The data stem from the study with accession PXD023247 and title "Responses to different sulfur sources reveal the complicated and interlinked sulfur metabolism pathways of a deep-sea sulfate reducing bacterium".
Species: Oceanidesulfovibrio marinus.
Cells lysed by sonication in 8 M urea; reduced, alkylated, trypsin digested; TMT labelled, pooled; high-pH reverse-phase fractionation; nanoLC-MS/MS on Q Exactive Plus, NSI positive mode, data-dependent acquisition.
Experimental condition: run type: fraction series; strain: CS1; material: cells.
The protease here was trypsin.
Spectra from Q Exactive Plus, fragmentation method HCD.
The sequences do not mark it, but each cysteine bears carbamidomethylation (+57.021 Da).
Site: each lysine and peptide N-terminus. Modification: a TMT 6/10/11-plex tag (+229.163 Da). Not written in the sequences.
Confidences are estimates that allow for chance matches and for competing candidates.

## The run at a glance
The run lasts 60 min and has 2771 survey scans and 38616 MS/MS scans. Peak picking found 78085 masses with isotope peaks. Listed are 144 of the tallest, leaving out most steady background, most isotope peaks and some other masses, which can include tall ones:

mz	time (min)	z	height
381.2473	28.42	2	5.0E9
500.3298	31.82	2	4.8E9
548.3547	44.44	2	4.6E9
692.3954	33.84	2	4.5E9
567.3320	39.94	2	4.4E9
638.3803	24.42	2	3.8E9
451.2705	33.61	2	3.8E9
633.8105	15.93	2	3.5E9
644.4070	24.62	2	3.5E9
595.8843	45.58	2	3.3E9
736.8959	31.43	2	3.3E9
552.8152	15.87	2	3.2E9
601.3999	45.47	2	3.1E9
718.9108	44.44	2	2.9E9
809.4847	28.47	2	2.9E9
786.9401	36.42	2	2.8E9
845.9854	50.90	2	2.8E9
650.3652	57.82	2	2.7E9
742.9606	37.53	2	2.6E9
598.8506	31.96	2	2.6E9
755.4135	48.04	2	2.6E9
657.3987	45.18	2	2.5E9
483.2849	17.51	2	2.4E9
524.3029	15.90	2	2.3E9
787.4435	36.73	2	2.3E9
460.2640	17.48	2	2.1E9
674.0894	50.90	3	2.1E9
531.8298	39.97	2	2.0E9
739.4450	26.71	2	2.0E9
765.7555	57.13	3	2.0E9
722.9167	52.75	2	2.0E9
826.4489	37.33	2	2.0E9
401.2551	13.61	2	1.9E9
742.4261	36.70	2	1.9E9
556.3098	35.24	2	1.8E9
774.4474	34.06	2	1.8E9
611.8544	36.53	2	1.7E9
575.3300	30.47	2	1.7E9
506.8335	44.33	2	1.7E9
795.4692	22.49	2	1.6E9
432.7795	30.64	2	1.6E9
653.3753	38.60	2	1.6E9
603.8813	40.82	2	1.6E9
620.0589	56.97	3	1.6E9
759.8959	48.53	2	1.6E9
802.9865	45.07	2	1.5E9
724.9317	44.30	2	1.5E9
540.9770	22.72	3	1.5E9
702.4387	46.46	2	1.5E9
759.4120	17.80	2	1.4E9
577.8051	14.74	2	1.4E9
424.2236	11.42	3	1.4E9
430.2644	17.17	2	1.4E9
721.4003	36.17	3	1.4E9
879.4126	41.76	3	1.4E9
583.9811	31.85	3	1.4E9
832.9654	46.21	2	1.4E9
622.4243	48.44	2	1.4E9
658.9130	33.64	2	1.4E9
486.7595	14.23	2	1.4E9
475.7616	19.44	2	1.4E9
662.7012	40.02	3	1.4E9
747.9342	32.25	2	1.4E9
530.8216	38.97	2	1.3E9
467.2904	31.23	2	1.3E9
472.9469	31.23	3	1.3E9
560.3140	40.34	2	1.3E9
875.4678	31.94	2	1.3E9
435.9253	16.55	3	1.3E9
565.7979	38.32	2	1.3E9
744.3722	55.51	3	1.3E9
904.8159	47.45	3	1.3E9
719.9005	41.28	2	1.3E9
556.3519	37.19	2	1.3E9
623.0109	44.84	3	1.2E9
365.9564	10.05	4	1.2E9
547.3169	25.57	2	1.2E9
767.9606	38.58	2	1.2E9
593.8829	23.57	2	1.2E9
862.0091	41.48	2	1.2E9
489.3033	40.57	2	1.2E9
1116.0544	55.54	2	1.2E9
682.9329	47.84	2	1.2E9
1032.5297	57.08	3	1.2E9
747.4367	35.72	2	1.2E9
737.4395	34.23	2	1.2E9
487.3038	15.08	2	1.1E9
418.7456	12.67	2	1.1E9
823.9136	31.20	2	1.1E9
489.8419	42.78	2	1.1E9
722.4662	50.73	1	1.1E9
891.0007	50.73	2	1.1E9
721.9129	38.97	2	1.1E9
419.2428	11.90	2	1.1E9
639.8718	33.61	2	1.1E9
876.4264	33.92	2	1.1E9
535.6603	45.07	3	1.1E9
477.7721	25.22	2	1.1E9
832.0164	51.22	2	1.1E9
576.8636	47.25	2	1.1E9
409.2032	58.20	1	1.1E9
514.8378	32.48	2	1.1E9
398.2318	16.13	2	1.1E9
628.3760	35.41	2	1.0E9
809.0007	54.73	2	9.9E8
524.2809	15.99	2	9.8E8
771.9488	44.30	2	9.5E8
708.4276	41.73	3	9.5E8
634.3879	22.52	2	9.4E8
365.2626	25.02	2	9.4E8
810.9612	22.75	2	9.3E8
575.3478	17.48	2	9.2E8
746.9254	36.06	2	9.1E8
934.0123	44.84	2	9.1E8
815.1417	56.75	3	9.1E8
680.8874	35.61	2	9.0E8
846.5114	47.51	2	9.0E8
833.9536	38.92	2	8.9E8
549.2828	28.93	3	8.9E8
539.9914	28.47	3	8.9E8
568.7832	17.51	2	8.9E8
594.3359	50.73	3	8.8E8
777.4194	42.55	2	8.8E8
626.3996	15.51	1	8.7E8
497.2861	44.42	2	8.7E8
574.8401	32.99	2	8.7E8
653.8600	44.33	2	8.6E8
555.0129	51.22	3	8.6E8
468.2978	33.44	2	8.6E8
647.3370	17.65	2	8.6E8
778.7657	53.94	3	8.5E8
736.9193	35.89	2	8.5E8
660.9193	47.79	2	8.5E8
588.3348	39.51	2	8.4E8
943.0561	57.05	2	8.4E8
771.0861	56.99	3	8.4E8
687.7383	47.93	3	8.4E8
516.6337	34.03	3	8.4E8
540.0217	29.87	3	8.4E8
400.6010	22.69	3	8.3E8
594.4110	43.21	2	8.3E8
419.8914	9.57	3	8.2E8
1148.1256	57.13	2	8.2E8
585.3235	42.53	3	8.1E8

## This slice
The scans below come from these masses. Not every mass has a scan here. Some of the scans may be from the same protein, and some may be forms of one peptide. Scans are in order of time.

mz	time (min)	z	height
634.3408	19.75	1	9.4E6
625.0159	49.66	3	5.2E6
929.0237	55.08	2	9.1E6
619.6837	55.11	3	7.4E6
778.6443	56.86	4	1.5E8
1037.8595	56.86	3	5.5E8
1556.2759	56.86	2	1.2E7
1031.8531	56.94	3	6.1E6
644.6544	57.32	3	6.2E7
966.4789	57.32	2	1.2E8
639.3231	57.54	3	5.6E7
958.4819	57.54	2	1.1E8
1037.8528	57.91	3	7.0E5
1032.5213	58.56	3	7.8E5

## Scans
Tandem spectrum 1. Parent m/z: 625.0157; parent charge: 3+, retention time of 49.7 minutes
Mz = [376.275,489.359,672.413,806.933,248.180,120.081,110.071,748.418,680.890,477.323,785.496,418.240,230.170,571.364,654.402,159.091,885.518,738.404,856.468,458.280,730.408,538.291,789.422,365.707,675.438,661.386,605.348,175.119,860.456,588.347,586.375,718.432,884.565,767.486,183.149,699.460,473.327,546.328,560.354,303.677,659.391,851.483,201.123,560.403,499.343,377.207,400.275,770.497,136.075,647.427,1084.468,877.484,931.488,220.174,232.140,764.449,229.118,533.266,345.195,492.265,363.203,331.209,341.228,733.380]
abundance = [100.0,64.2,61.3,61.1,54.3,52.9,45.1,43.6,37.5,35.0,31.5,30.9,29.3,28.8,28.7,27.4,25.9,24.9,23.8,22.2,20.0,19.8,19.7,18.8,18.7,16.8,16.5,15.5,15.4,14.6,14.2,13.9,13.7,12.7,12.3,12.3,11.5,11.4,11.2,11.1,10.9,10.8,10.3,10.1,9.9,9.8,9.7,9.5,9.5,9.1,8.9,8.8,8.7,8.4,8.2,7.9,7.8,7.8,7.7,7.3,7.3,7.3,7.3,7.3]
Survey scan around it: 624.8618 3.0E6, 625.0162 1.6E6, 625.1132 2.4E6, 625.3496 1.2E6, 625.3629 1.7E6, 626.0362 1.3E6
Putative peptide: GIGGFSPLSGFM[Oxidation]TK
Probability correct: 0.75
Close rivals: anything else 0.25
Peaks accounted for: 120.081 -> immonium F | 230.170 -> tag ion | 303.677 -> y3-H2O(2+) | 376.275 -> y1 | 377.207 -> y4-H2O(2+) | 400.275 -> b2 | 477.323 -> y2 | 661.386 -> b5 | 730.408 -> b6-H2O | 748.418 -> b6 | 764.449 -> y5-CH4SO | 851.483 -> y6-CH4SO

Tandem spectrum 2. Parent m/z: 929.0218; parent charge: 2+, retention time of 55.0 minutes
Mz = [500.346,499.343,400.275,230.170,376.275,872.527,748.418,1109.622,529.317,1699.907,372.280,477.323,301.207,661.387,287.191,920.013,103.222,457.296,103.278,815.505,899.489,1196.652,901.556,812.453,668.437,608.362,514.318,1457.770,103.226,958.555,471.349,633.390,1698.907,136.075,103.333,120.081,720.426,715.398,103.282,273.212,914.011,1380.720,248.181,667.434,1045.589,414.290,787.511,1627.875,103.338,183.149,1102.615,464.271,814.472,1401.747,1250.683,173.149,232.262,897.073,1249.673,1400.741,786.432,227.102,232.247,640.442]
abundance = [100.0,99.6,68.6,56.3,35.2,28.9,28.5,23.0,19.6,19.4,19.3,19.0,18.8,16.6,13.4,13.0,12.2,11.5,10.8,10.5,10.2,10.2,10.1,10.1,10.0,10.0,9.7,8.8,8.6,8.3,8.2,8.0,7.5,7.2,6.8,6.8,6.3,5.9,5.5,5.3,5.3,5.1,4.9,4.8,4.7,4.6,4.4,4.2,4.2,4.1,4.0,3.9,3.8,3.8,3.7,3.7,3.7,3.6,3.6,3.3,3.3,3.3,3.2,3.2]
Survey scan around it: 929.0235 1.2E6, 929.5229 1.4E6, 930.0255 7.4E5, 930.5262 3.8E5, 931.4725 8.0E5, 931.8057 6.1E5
Putative peptide: GIGGFSPLSGFMTK
Probability correct: 0.99
Peaks accounted for: 120.081 -> immonium F | 230.170 -> tag ion | 287.191 -> b1 | 372.280 -> a2 | 376.275 -> y1 | 400.275 -> b2 | 457.296 -> b3 | 477.323 -> y2 | 514.318 -> b4 | 608.362 -> y3 | 633.390 -> a5 | 661.387 -> b5 | 720.426 -> a6 | 748.418 -> b6 | 812.453 -> y5 | 899.489 -> y6 | 920.013 -> precursor-H2O(2+) | 958.555 -> b8 | 1045.589 -> b9 | 1102.615 -> b10 | 1109.622 -> y8 | 1196.652 -> y9 | 1249.673 -> b11 | 1250.683 -> b11 13C | 1380.720 -> b12 | 1400.741 -> y11 | 1401.747 -> y11 13C | 1457.770 -> y12

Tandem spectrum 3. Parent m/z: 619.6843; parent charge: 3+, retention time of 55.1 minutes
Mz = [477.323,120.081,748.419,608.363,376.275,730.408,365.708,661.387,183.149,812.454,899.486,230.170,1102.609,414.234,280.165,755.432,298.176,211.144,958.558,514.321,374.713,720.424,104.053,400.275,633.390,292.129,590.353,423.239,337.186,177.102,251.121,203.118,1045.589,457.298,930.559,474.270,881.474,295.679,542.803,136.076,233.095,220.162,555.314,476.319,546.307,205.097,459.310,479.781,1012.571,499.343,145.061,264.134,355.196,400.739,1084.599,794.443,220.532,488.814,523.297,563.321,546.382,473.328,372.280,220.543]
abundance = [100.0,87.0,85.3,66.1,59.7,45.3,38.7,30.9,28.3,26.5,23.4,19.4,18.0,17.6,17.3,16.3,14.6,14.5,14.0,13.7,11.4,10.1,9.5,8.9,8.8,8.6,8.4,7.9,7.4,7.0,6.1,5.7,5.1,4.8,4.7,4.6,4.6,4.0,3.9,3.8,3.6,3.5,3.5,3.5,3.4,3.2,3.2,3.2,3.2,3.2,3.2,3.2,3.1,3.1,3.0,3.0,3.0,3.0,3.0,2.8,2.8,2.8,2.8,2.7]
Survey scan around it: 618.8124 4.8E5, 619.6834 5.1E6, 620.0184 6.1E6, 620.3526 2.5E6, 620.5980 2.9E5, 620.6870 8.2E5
The same neutral mass as scan 2, in a different charge state and at about the same time. Shared peaks include scan 2's b8, b9, b10, y1, y2, y3, y5 and y6.
Putative peptide: GIGGFSPLSGFMTK
Probability correct: 0.99
Peaks accounted for: 104.053 -> immonium M | 120.081 -> immonium F | 145.061 -> int(SG) | 177.102 -> int(GF-CO) | 183.149 -> int(PL-CO) | 205.097 -> int(GF) | 211.144 -> int(PL) | 230.170 -> tag ion | 233.095 -> int(MT) | 280.165 -> int(SPL-H2O) | 292.129 -> int(GFS) | 295.679 -> y3-H2O(2+) | 298.176 -> int(SPL) | 355.196 -> int(PLSG) | 372.280 -> a2 | 376.275 -> y1 | 400.275 -> b2 | 457.298 -> b3 | 459.310 -> y2-H2O | 477.323 -> y2 | 514.321 -> b4 | 546.307 -> y8-H2O(2+) | 555.314 -> y8(2+) | 590.353 -> y3-H2O | 608.363 -> y3 | 633.390 -> a5 | 661.387 -> b5 | 720.424 -> a6 | 730.408 -> b6-H2O | 748.419 -> b6 | 755.432 -> y4 | 794.443 -> y5-H2O | 812.454 -> y5 | 881.474 -> y6-H2O | 899.486 -> y6 | 930.559 -> a8 | 958.558 -> b8 | 1012.571 -> y7 | 1045.589 -> b9 | 1084.599 -> b10-H2O | 1102.609 -> b10

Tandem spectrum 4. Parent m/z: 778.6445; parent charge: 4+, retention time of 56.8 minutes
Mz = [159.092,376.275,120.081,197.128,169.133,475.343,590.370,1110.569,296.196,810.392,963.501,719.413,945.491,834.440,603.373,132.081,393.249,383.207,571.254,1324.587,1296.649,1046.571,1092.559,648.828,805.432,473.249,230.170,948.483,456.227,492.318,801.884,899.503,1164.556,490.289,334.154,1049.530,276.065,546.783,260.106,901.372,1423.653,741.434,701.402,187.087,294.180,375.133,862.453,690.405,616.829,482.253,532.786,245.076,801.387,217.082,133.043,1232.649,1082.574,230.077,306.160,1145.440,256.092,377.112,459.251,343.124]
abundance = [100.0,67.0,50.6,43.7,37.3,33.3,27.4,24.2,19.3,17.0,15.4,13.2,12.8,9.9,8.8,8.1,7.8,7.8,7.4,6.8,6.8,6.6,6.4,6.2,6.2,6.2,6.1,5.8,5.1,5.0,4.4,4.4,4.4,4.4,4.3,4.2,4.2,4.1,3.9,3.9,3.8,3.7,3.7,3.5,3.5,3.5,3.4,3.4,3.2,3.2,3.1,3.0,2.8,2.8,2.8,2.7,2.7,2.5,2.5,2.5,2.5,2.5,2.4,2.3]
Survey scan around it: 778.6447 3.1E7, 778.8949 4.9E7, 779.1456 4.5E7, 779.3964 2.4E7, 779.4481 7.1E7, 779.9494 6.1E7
Putative peptide: M[Oxidation]LLSDGTFWPVPVVCDTNDEDVK
Probability correct: 0.99
Peaks accounted for: 120.081 -> immonium F | 133.043 -> immonium C(cam) | 159.092 -> immonium W | 169.133 -> int(PV-CO) | 197.128 -> int(PV) | 217.082 -> int(DT) | 230.077 -> int(ND) | 230.170 -> tag ion | 245.076 -> int(DE) | 260.106 -> int(VC) | 276.065 -> int(CD) | 294.180 -> int(PVP) | 296.196 -> int(VPV) | 306.160 -> int(FW-CO) | 334.154 -> int(FW) | 375.133 -> int(VCD) | 376.275 -> y1 | 377.112 -> int(CDT) | 383.207 -> int(WPV) | 393.249 -> int(PVPV) | 456.227 -> int(PVVC) | 475.343 -> y2 | 490.289 -> b2 | 492.318 -> int(PVPVV) | 571.254 -> int(PVVCD) | 590.370 -> y3 | 603.373 -> b3 | 690.405 -> b4 | 701.402 -> y4-H2O | 719.413 -> y4 | 741.434 -> b5-CH4SO | 801.387 -> y12-H2O(2+) | 801.884 -> y12-NH3(2+) | 805.432 -> b5 | 810.392 -> y12(2+) | 834.440 -> y5 | 862.453 -> b6 | 899.503 -> b7-CH4SO | 945.491 -> b7-H2O | 948.483 -> y6 | 963.501 -> b7 | 1046.571 -> b8-CH4SO | 1049.530 -> y7 | 1082.574 -> a8 | 1092.559 -> b8-H2O | 1110.569 -> b8 | 1164.556 -> y8 | 1232.649 -> b9-CH4SO | 1296.649 -> b9 | 1324.587 -> y9 | 1423.653 -> y10

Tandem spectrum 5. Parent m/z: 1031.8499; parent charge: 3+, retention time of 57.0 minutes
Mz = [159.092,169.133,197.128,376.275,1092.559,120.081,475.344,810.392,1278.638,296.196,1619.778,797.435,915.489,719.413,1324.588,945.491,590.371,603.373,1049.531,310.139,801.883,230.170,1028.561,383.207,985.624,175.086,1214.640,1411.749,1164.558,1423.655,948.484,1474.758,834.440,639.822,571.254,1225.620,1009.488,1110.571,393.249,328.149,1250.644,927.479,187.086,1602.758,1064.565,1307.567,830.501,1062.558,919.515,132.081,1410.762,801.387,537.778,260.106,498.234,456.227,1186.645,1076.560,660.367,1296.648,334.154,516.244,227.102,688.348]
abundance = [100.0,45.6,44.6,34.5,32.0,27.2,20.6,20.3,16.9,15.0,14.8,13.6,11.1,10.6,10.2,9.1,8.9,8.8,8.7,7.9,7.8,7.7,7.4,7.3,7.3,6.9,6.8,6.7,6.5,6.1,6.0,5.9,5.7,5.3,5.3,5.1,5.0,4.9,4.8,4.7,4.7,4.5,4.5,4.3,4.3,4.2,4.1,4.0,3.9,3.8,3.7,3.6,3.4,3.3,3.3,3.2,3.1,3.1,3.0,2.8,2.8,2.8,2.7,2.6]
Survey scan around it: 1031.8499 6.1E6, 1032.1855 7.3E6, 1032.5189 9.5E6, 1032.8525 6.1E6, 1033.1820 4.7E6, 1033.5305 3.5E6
Putative peptide: no peptide assigned

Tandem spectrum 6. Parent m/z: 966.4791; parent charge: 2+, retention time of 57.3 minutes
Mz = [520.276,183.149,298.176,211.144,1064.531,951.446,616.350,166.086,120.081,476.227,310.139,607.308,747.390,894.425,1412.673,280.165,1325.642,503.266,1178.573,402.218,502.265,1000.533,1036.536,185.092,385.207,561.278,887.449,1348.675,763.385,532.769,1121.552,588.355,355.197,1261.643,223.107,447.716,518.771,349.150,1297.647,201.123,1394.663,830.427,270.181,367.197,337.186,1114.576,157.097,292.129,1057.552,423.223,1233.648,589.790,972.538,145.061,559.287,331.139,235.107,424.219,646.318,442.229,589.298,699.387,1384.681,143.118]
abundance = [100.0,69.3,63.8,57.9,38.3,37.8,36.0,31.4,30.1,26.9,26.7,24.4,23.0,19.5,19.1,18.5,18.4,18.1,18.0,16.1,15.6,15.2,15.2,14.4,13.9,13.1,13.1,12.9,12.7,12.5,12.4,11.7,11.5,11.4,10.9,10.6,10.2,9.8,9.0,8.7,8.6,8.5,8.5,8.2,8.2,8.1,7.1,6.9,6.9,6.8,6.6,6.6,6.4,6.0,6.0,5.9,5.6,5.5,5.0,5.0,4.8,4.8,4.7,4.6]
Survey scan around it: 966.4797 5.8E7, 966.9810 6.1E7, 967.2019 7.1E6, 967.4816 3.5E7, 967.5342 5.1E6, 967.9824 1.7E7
Putative peptide: GDTIM[Oxidation]MGIGGFSPLSGF
Probability correct: 0.50
Close rivals: GDTIMM[Oxidation]GIGGFSPLSGF 0.50
The site of the modification is ambiguous.
Peaks accounted for, assuming the first: 120.081 -> immonium F | 145.061 -> int(SG) | 157.097 -> int(SP-CO) | 166.086 -> y1 | 183.149 -> int(PL-CO) | 185.092 -> int(SP) | 201.123 -> int(LS) | 211.144 -> int(PL) | 223.107 -> y2 | 235.107 -> int(FS) | 280.165 -> int(SPL-H2O) | 292.129 -> y3-H2O | 298.176 -> int(SPL) | 310.139 -> y3 | 349.150 -> int(GGFS) | 355.197 -> int(PLSG) | 385.207 -> int(SPLS) | 402.218 -> b2 | 423.223 -> y4 | 502.265 -> y5-H2O | 503.266 -> b3 | 520.276 -> y5 | 588.355 -> a4 | 589.298 -> y6-H2O | 607.308 -> y6 | 616.350 -> b4 | 699.387 -> b5-CH4SO | 763.385 -> b5 | 830.427 -> b6-CH4SO | 887.449 -> b7-CH4SO | 894.425 -> b6 | 951.446 -> b7 | 1000.533 -> b8-CH4SO | 1036.536 -> a8 | 1057.552 -> b9-CH4SO | 1064.531 -> b8 | 1114.576 -> b10-CH4SO | 1121.552 -> b9 | 1178.573 -> b10 | 1261.643 -> b11-CH4SO | 1297.647 -> a11 | 1325.642 -> b11 | 1348.675 -> b12-CH4SO | 1384.681 -> a12 | 1394.663 -> b12-H2O | 1412.673 -> b12

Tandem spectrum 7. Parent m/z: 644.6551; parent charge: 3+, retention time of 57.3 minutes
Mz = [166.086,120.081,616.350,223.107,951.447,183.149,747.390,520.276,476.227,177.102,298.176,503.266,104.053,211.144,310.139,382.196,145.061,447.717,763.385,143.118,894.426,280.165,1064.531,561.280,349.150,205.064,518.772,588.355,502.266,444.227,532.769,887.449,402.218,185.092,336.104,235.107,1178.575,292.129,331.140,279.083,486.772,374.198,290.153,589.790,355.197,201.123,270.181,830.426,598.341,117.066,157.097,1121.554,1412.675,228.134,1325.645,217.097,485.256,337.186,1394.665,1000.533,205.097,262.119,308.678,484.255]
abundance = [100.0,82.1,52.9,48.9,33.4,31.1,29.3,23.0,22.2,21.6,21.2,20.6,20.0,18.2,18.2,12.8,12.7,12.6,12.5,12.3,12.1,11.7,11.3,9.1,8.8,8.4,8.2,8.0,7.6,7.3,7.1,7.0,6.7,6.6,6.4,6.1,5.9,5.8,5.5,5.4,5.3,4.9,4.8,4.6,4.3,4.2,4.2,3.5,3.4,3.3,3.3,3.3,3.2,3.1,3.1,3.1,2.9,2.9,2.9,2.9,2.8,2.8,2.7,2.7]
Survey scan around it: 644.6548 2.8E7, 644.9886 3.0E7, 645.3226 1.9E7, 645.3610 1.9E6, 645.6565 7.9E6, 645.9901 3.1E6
Putative peptide: GDTIM[Oxidation]MGIGGFSPLSGF
Probability correct: 0.50
Close rivals: GDTIMM[Oxidation]GIGGFSPLSGF 0.50
The site of the modification is ambiguous.
Peaks accounted for, assuming the first: 104.053 -> immonium M | 117.066 -> int(SG-CO) | 120.081 -> immonium F | 145.061 -> int(SG) | 157.097 -> int(SP-CO) | 166.086 -> y1 | 183.149 -> int(PL-CO) | 185.092 -> int(SP) | 201.123 -> int(LS) | 205.097 -> y2-H2O | 211.144 -> int(PL) | 217.097 -> int(FS-H2O) | 223.107 -> y2 | 228.134 -> int(GIG) | 235.107 -> int(FS) | 262.119 -> int(GGF) | 279.083 -> int(M[Oxidation]M) | 280.165 -> int(SPL-H2O) | 292.129 -> y3-H2O | 298.176 -> int(SPL) | 310.139 -> y3 | 336.104 -> int(M[Oxidation]MG) | 349.150 -> int(GGFS) | 355.197 -> int(PLSG) | 402.218 -> b2 | 485.256 -> b3-H2O | 502.266 -> y5-H2O | 503.266 -> b3 | 520.276 -> y5 | 588.355 -> a4 | 598.341 -> b4-H2O | 616.350 -> b4 | 763.385 -> b5 | 830.426 -> b6-CH4SO | 887.449 -> b7-CH4SO | 894.426 -> b6 | 951.447 -> b7 | 1000.533 -> b8-CH4SO | 1064.531 -> b8 | 1121.554 -> b9 | 1178.575 -> b10 | 1325.645 -> b11 | 1394.665 -> b12-H2O | 1412.675 -> b12

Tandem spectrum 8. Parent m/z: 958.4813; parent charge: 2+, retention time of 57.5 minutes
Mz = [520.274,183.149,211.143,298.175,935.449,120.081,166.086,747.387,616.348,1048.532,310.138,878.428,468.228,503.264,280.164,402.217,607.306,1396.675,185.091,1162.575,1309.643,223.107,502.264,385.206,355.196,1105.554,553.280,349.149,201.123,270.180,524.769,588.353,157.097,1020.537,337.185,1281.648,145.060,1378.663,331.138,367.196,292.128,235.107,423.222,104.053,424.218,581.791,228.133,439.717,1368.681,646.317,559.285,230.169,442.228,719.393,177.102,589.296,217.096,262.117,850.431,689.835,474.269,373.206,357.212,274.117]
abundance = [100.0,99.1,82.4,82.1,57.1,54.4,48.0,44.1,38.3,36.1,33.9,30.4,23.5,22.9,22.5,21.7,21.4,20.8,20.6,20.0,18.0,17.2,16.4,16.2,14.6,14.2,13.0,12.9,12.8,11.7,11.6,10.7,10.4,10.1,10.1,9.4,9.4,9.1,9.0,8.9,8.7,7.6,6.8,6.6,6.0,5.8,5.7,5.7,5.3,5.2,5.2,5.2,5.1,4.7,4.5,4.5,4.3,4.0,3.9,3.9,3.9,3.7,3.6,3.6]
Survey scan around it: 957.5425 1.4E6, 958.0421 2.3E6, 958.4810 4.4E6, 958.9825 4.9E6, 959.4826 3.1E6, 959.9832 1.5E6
Putative peptide: GDTIMMGIGGFSPLSGF
Probability correct: 0.99
Peaks accounted for: 104.053 -> immonium M | 120.081 -> immonium F | 145.060 -> int(SG) | 157.097 -> int(SP-CO) | 166.086 -> y1 | 183.149 -> int(PL-CO) | 185.091 -> int(SP) | 201.123 -> int(LS) | 211.143 -> int(PL) | 217.096 -> int(FS-H2O) | 223.107 -> y2 | 228.133 -> int(GIG) | 230.169 -> tag ion | 235.107 -> int(FS) | 262.117 -> int(GGF) | 280.164 -> int(SPL-H2O) | 292.128 -> y3-H2O | 298.175 -> int(SPL) | 310.138 -> y3 | 349.149 -> int(GGFS) | 355.196 -> int(PLSG) | 385.206 -> int(SPLS) | 402.217 -> b2 | 423.222 -> y4 | 502.264 -> y5-H2O | 503.264 -> b3 | 520.274 -> y5 | 588.353 -> a4 | 589.296 -> y6-H2O | 607.306 -> y6 | 616.348 -> b4 | 719.393 -> a5 | 747.387 -> b5 | 850.431 -> a6 | 878.428 -> b6 | 935.449 -> b7 | 1020.537 -> a8 | 1048.532 -> b8 | 1105.554 -> b9 | 1162.575 -> b10 | 1281.648 -> a11 | 1309.643 -> b11 | 1368.681 -> a12 | 1378.663 -> b12-H2O | 1396.675 -> b12

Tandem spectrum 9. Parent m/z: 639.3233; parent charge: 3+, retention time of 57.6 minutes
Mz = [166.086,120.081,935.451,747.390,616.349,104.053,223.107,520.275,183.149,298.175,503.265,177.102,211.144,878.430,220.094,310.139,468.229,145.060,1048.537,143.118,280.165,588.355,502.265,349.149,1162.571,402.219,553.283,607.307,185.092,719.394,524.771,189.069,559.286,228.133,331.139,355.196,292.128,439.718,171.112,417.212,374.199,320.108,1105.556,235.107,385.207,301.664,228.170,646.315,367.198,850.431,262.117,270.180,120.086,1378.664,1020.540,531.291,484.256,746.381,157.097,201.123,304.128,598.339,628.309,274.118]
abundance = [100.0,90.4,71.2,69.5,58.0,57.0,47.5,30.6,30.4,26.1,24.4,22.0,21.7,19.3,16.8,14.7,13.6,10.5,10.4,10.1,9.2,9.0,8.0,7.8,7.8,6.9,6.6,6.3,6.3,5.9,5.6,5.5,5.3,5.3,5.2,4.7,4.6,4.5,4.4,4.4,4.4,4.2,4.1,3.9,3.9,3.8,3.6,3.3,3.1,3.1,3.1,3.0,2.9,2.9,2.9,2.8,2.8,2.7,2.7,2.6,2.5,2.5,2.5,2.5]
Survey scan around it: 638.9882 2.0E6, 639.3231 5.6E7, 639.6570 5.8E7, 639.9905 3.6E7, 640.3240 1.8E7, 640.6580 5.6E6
The same neutral mass as scan 8, at another charge and at about the same time. Recurring here: scan 8's b8, b9, b10, y1, y2, y3, y5 and y6.
Putative peptide: GDTIMMGIGGFSPLSGF
Probability correct: 0.99
Peaks accounted for: 104.053 -> immonium M | 120.081 -> immonium F | 143.118 -> int(GI-CO) | 145.060 -> int(SG) | 157.097 -> int(SP-CO) | 166.086 -> y1 | 171.112 -> int(GI) | 183.149 -> int(PL-CO) | 185.092 -> int(SP) | 189.069 -> int(MG) | 201.123 -> int(LS) | 211.144 -> int(PL) | 223.107 -> y2 | 228.133 -> int(GIG) | 235.107 -> int(FS) | 262.117 -> int(GGF) | 280.165 -> int(SPL-H2O) | 292.128 -> y3-H2O | 298.175 -> int(SPL) | 310.139 -> y3 | 320.108 -> int(MMG) | 349.149 -> int(GGFS) | 355.196 -> int(PLSG) | 385.207 -> int(SPLS) | 402.219 -> b2 | 502.265 -> y5-H2O | 503.265 -> b3 | 520.275 -> y5 | 588.355 -> a4 | 598.339 -> b4-H2O | 607.307 -> y6 | 616.349 -> b4 | 719.394 -> a5 | 747.390 -> b5 | 850.431 -> a6 | 878.430 -> b6 | 935.451 -> b7 | 1020.540 -> a8 | 1048.537 -> b8 | 1105.556 -> b9 | 1162.571 -> b10 | 1378.664 -> b12-H2O

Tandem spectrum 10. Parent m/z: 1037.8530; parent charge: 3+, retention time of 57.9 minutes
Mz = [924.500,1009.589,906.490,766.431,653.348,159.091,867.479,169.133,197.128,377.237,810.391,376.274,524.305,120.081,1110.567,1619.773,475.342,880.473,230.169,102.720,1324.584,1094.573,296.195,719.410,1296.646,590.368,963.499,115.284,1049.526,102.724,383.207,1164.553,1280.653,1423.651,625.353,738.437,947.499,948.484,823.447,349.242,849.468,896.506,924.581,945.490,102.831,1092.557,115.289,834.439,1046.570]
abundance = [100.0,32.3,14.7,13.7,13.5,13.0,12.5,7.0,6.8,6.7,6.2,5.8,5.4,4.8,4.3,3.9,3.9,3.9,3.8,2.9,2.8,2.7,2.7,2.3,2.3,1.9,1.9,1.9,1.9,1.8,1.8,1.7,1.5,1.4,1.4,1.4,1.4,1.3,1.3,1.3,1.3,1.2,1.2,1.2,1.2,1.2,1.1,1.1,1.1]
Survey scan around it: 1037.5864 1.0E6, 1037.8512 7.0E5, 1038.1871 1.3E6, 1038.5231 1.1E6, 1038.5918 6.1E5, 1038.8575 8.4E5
Same neutral mass as scan 4, at another charge. Shared peaks include scan 4's y4, y5, y6, y7, y8, y9, y10 and y12(2+).
Putative peptide: M[Oxidation]LLSDGTFWPVPVVCDTNDEDVK
Probability correct: 0.99
Peaks accounted for: 120.081 -> immonium F | 159.091 -> immonium W | 230.169 -> tag ion | 296.195 -> int(VPV) | 376.274 -> y1 | 383.207 -> int(WPV) | 475.342 -> y2 | 590.368 -> y3 | 719.410 -> y4 | 810.391 -> y12(2+) | 834.439 -> y5 | 945.490 -> b7-H2O | 948.484 -> y6 | 963.499 -> b7 | 1046.570 -> b8-CH4SO | 1049.526 -> y7 | 1092.557 -> b8-H2O | 1110.567 -> b8 | 1164.553 -> y8 | 1296.646 -> b9 | 1324.584 -> y9 | 1423.651 -> y10 | 1619.773 -> y12

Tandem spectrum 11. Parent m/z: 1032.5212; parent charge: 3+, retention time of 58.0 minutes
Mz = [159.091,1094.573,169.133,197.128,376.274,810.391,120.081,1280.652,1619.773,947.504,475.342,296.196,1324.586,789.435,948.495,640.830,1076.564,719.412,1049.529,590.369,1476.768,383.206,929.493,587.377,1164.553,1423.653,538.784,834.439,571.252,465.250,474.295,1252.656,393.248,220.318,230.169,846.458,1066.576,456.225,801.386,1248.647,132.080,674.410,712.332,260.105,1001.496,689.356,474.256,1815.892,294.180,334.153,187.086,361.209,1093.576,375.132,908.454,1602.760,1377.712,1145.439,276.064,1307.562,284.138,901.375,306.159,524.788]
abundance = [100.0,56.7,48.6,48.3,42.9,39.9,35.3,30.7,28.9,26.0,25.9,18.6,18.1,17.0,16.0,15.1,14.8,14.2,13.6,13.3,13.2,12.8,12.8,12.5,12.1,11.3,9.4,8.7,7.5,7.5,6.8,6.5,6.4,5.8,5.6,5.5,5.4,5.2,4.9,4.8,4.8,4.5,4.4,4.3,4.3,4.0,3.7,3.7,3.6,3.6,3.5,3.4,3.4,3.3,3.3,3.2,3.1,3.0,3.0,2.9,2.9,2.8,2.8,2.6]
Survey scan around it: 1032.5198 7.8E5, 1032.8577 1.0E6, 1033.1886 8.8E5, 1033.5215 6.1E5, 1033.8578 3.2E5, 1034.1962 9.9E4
Against scan 10, this peptide measures about 16.00 Da lighter. The peaks in common include that scan's y4, y5, y7, y8, y9, y10, y12 and y12(2+). Shifted by that mass: that scan's b7 to 947.504, b8 to 1094.573, b9 to 1280.652.
Putative peptide: MLLSDGTFWPVPVVCDTNDEDVK
Probability correct: 0.99
Peaks accounted for: 120.081 -> immonium F | 159.091 -> immonium W | 169.133 -> int(PV-CO) | 197.128 -> int(PV) | 230.169 -> tag ion | 260.105 -> int(VC) | 276.064 -> int(CD) | 284.138 -> int(WP) | 294.180 -> int(PVP) | 296.196 -> int(VPV) | 306.159 -> int(FW-CO) | 334.153 -> int(FW) | 361.209 -> b1 | 375.132 -> int(VCD) | 376.274 -> y1 | 383.206 -> int(WPV) | 393.248 -> int(PVPV) | 456.225 -> int(PVVC) | 474.295 -> b2 | 475.342 -> y2 | 571.252 -> int(PVVCD) | 587.377 -> b3 | 590.369 -> y3 | 674.410 -> b4 | 712.332 -> y10(2+) | 719.412 -> y4 | 789.435 -> b5 | 801.386 -> y12-H2O(2+) | 810.391 -> y12(2+) | 834.439 -> y5 | 846.458 -> b6 | 908.454 -> y14(2+) | 929.493 -> b7-H2O | 947.504 -> b7 | 1001.496 -> y15(2+) | 1049.529 -> y7 | 1066.576 -> a8 | 1076.564 -> b8-H2O | 1094.573 -> b8 | 1164.553 -> y8 | 1252.656 -> a9 | 1280.652 -> b9 | 1307.562 -> y9-NH3 | 1324.586 -> y9 | 1377.712 -> b10 | 1423.653 -> y10 | 1476.768 -> b11 | 1602.760 -> y12-NH3 | 1619.773 -> y12 | 1815.892 -> y14

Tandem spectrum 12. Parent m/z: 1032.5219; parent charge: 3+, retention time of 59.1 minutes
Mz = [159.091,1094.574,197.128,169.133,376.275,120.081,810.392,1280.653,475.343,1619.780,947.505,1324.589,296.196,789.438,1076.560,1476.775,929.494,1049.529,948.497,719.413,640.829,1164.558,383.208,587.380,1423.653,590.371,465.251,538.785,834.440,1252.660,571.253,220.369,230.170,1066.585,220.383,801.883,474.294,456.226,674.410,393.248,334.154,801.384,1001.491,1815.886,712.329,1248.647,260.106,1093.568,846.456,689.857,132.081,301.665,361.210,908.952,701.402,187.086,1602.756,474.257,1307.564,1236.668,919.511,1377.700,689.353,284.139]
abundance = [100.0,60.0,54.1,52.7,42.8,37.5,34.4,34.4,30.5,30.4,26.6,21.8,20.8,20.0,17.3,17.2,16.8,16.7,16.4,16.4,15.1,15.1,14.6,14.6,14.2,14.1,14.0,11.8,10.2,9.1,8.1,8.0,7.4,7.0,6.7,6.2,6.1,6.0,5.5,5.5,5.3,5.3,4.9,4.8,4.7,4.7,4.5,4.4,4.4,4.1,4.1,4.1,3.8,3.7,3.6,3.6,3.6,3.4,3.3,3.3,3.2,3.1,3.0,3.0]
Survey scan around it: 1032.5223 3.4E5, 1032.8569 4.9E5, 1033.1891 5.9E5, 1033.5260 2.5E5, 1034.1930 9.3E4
The same precursor as scan 11. Recurring here: scan 11's y8, y9, y10, y10(2+), y12, y12(2+), y14 and y15(2+).
Putative peptide: MLLSDGTFWPVPVVCDTNDEDVK
Probability correct: 0.99
Peaks accounted for: 120.081 -> immonium F | 159.091 -> immonium W | 169.133 -> int(PV-CO) | 197.128 -> int(PV) | 230.170 -> tag ion | 260.106 -> int(VC) | 284.139 -> int(WP) | 296.196 -> int(VPV) | 334.154 -> int(FW) | 361.210 -> b1 | 376.275 -> y1 | 383.208 -> int(WPV) | 393.248 -> int(PVPV) | 456.226 -> int(PVVC) | 474.294 -> b2 | 475.343 -> y2 | 571.253 -> int(PVVCD) | 587.380 -> b3 | 590.371 -> y3 | 674.410 -> b4 | 701.402 -> y4-H2O | 712.329 -> y10(2+) | 719.413 -> y4 | 789.438 -> b5 | 801.384 -> y12-H2O(2+) | 801.883 -> y12-NH3(2+) | 810.392 -> y12(2+) | 834.440 -> y5 | 846.456 -> b6 | 919.511 -> a7 | 929.494 -> b7-H2O | 947.505 -> b7 | 1001.491 -> y15(2+) | 1049.529 -> y7 | 1066.585 -> a8 | 1076.560 -> b8-H2O | 1094.574 -> b8 | 1164.558 -> y8 | 1252.660 -> a9 | 1280.653 -> b9 | 1307.564 -> y9-NH3 | 1324.589 -> y9 | 1377.700 -> b10 | 1423.653 -> y10 | 1476.775 -> b11 | 1602.756 -> y12-NH3 | 1619.780 -> y12 | 1815.886 -> y14

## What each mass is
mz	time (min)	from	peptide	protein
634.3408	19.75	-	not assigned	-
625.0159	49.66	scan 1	GIGGFSPLSGFM[Oxidation]TK (uncertain)	sat, if the peptide is right
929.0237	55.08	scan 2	GIGGFSPLSGFMTK	sat
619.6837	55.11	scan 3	GIGGFSPLSGFMTK	sat
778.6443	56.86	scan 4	M[Oxidation]LLSDGTFWPVPVVCDTNDEDVK	sat
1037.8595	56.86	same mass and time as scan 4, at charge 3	M[Oxidation]LLSDGTFWPVPVVCDTNDEDVK	sat
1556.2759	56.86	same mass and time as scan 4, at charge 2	M[Oxidation]LLSDGTFWPVPVVCDTNDEDVK	sat
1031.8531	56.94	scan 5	not assigned	-
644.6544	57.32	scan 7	GDTIM[Oxidation]MGIGGFSPLSGF (site uncertain)	sat
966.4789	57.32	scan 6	GDTIM[Oxidation]MGIGGFSPLSGF (site uncertain)	sat
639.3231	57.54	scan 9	GDTIMMGIGGFSPLSGF	sat
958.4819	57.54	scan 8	GDTIMMGIGGFSPLSGF	sat
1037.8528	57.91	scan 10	M[Oxidation]LLSDGTFWPVPVVCDTNDEDVK	sat
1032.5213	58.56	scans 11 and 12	MLLSDGTFWPVPVVCDTNDEDVK	sat

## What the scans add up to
- Scans 2, 3, 4, 6, 7, 8, 9, 10, 11 and 12: 3 peptides of sulfate adenylyltransferase (sat, A0A6P1ZKR7). These scans cover residues 44-63 and 73-95 of its 428 residues. Scan 1 may belong here too.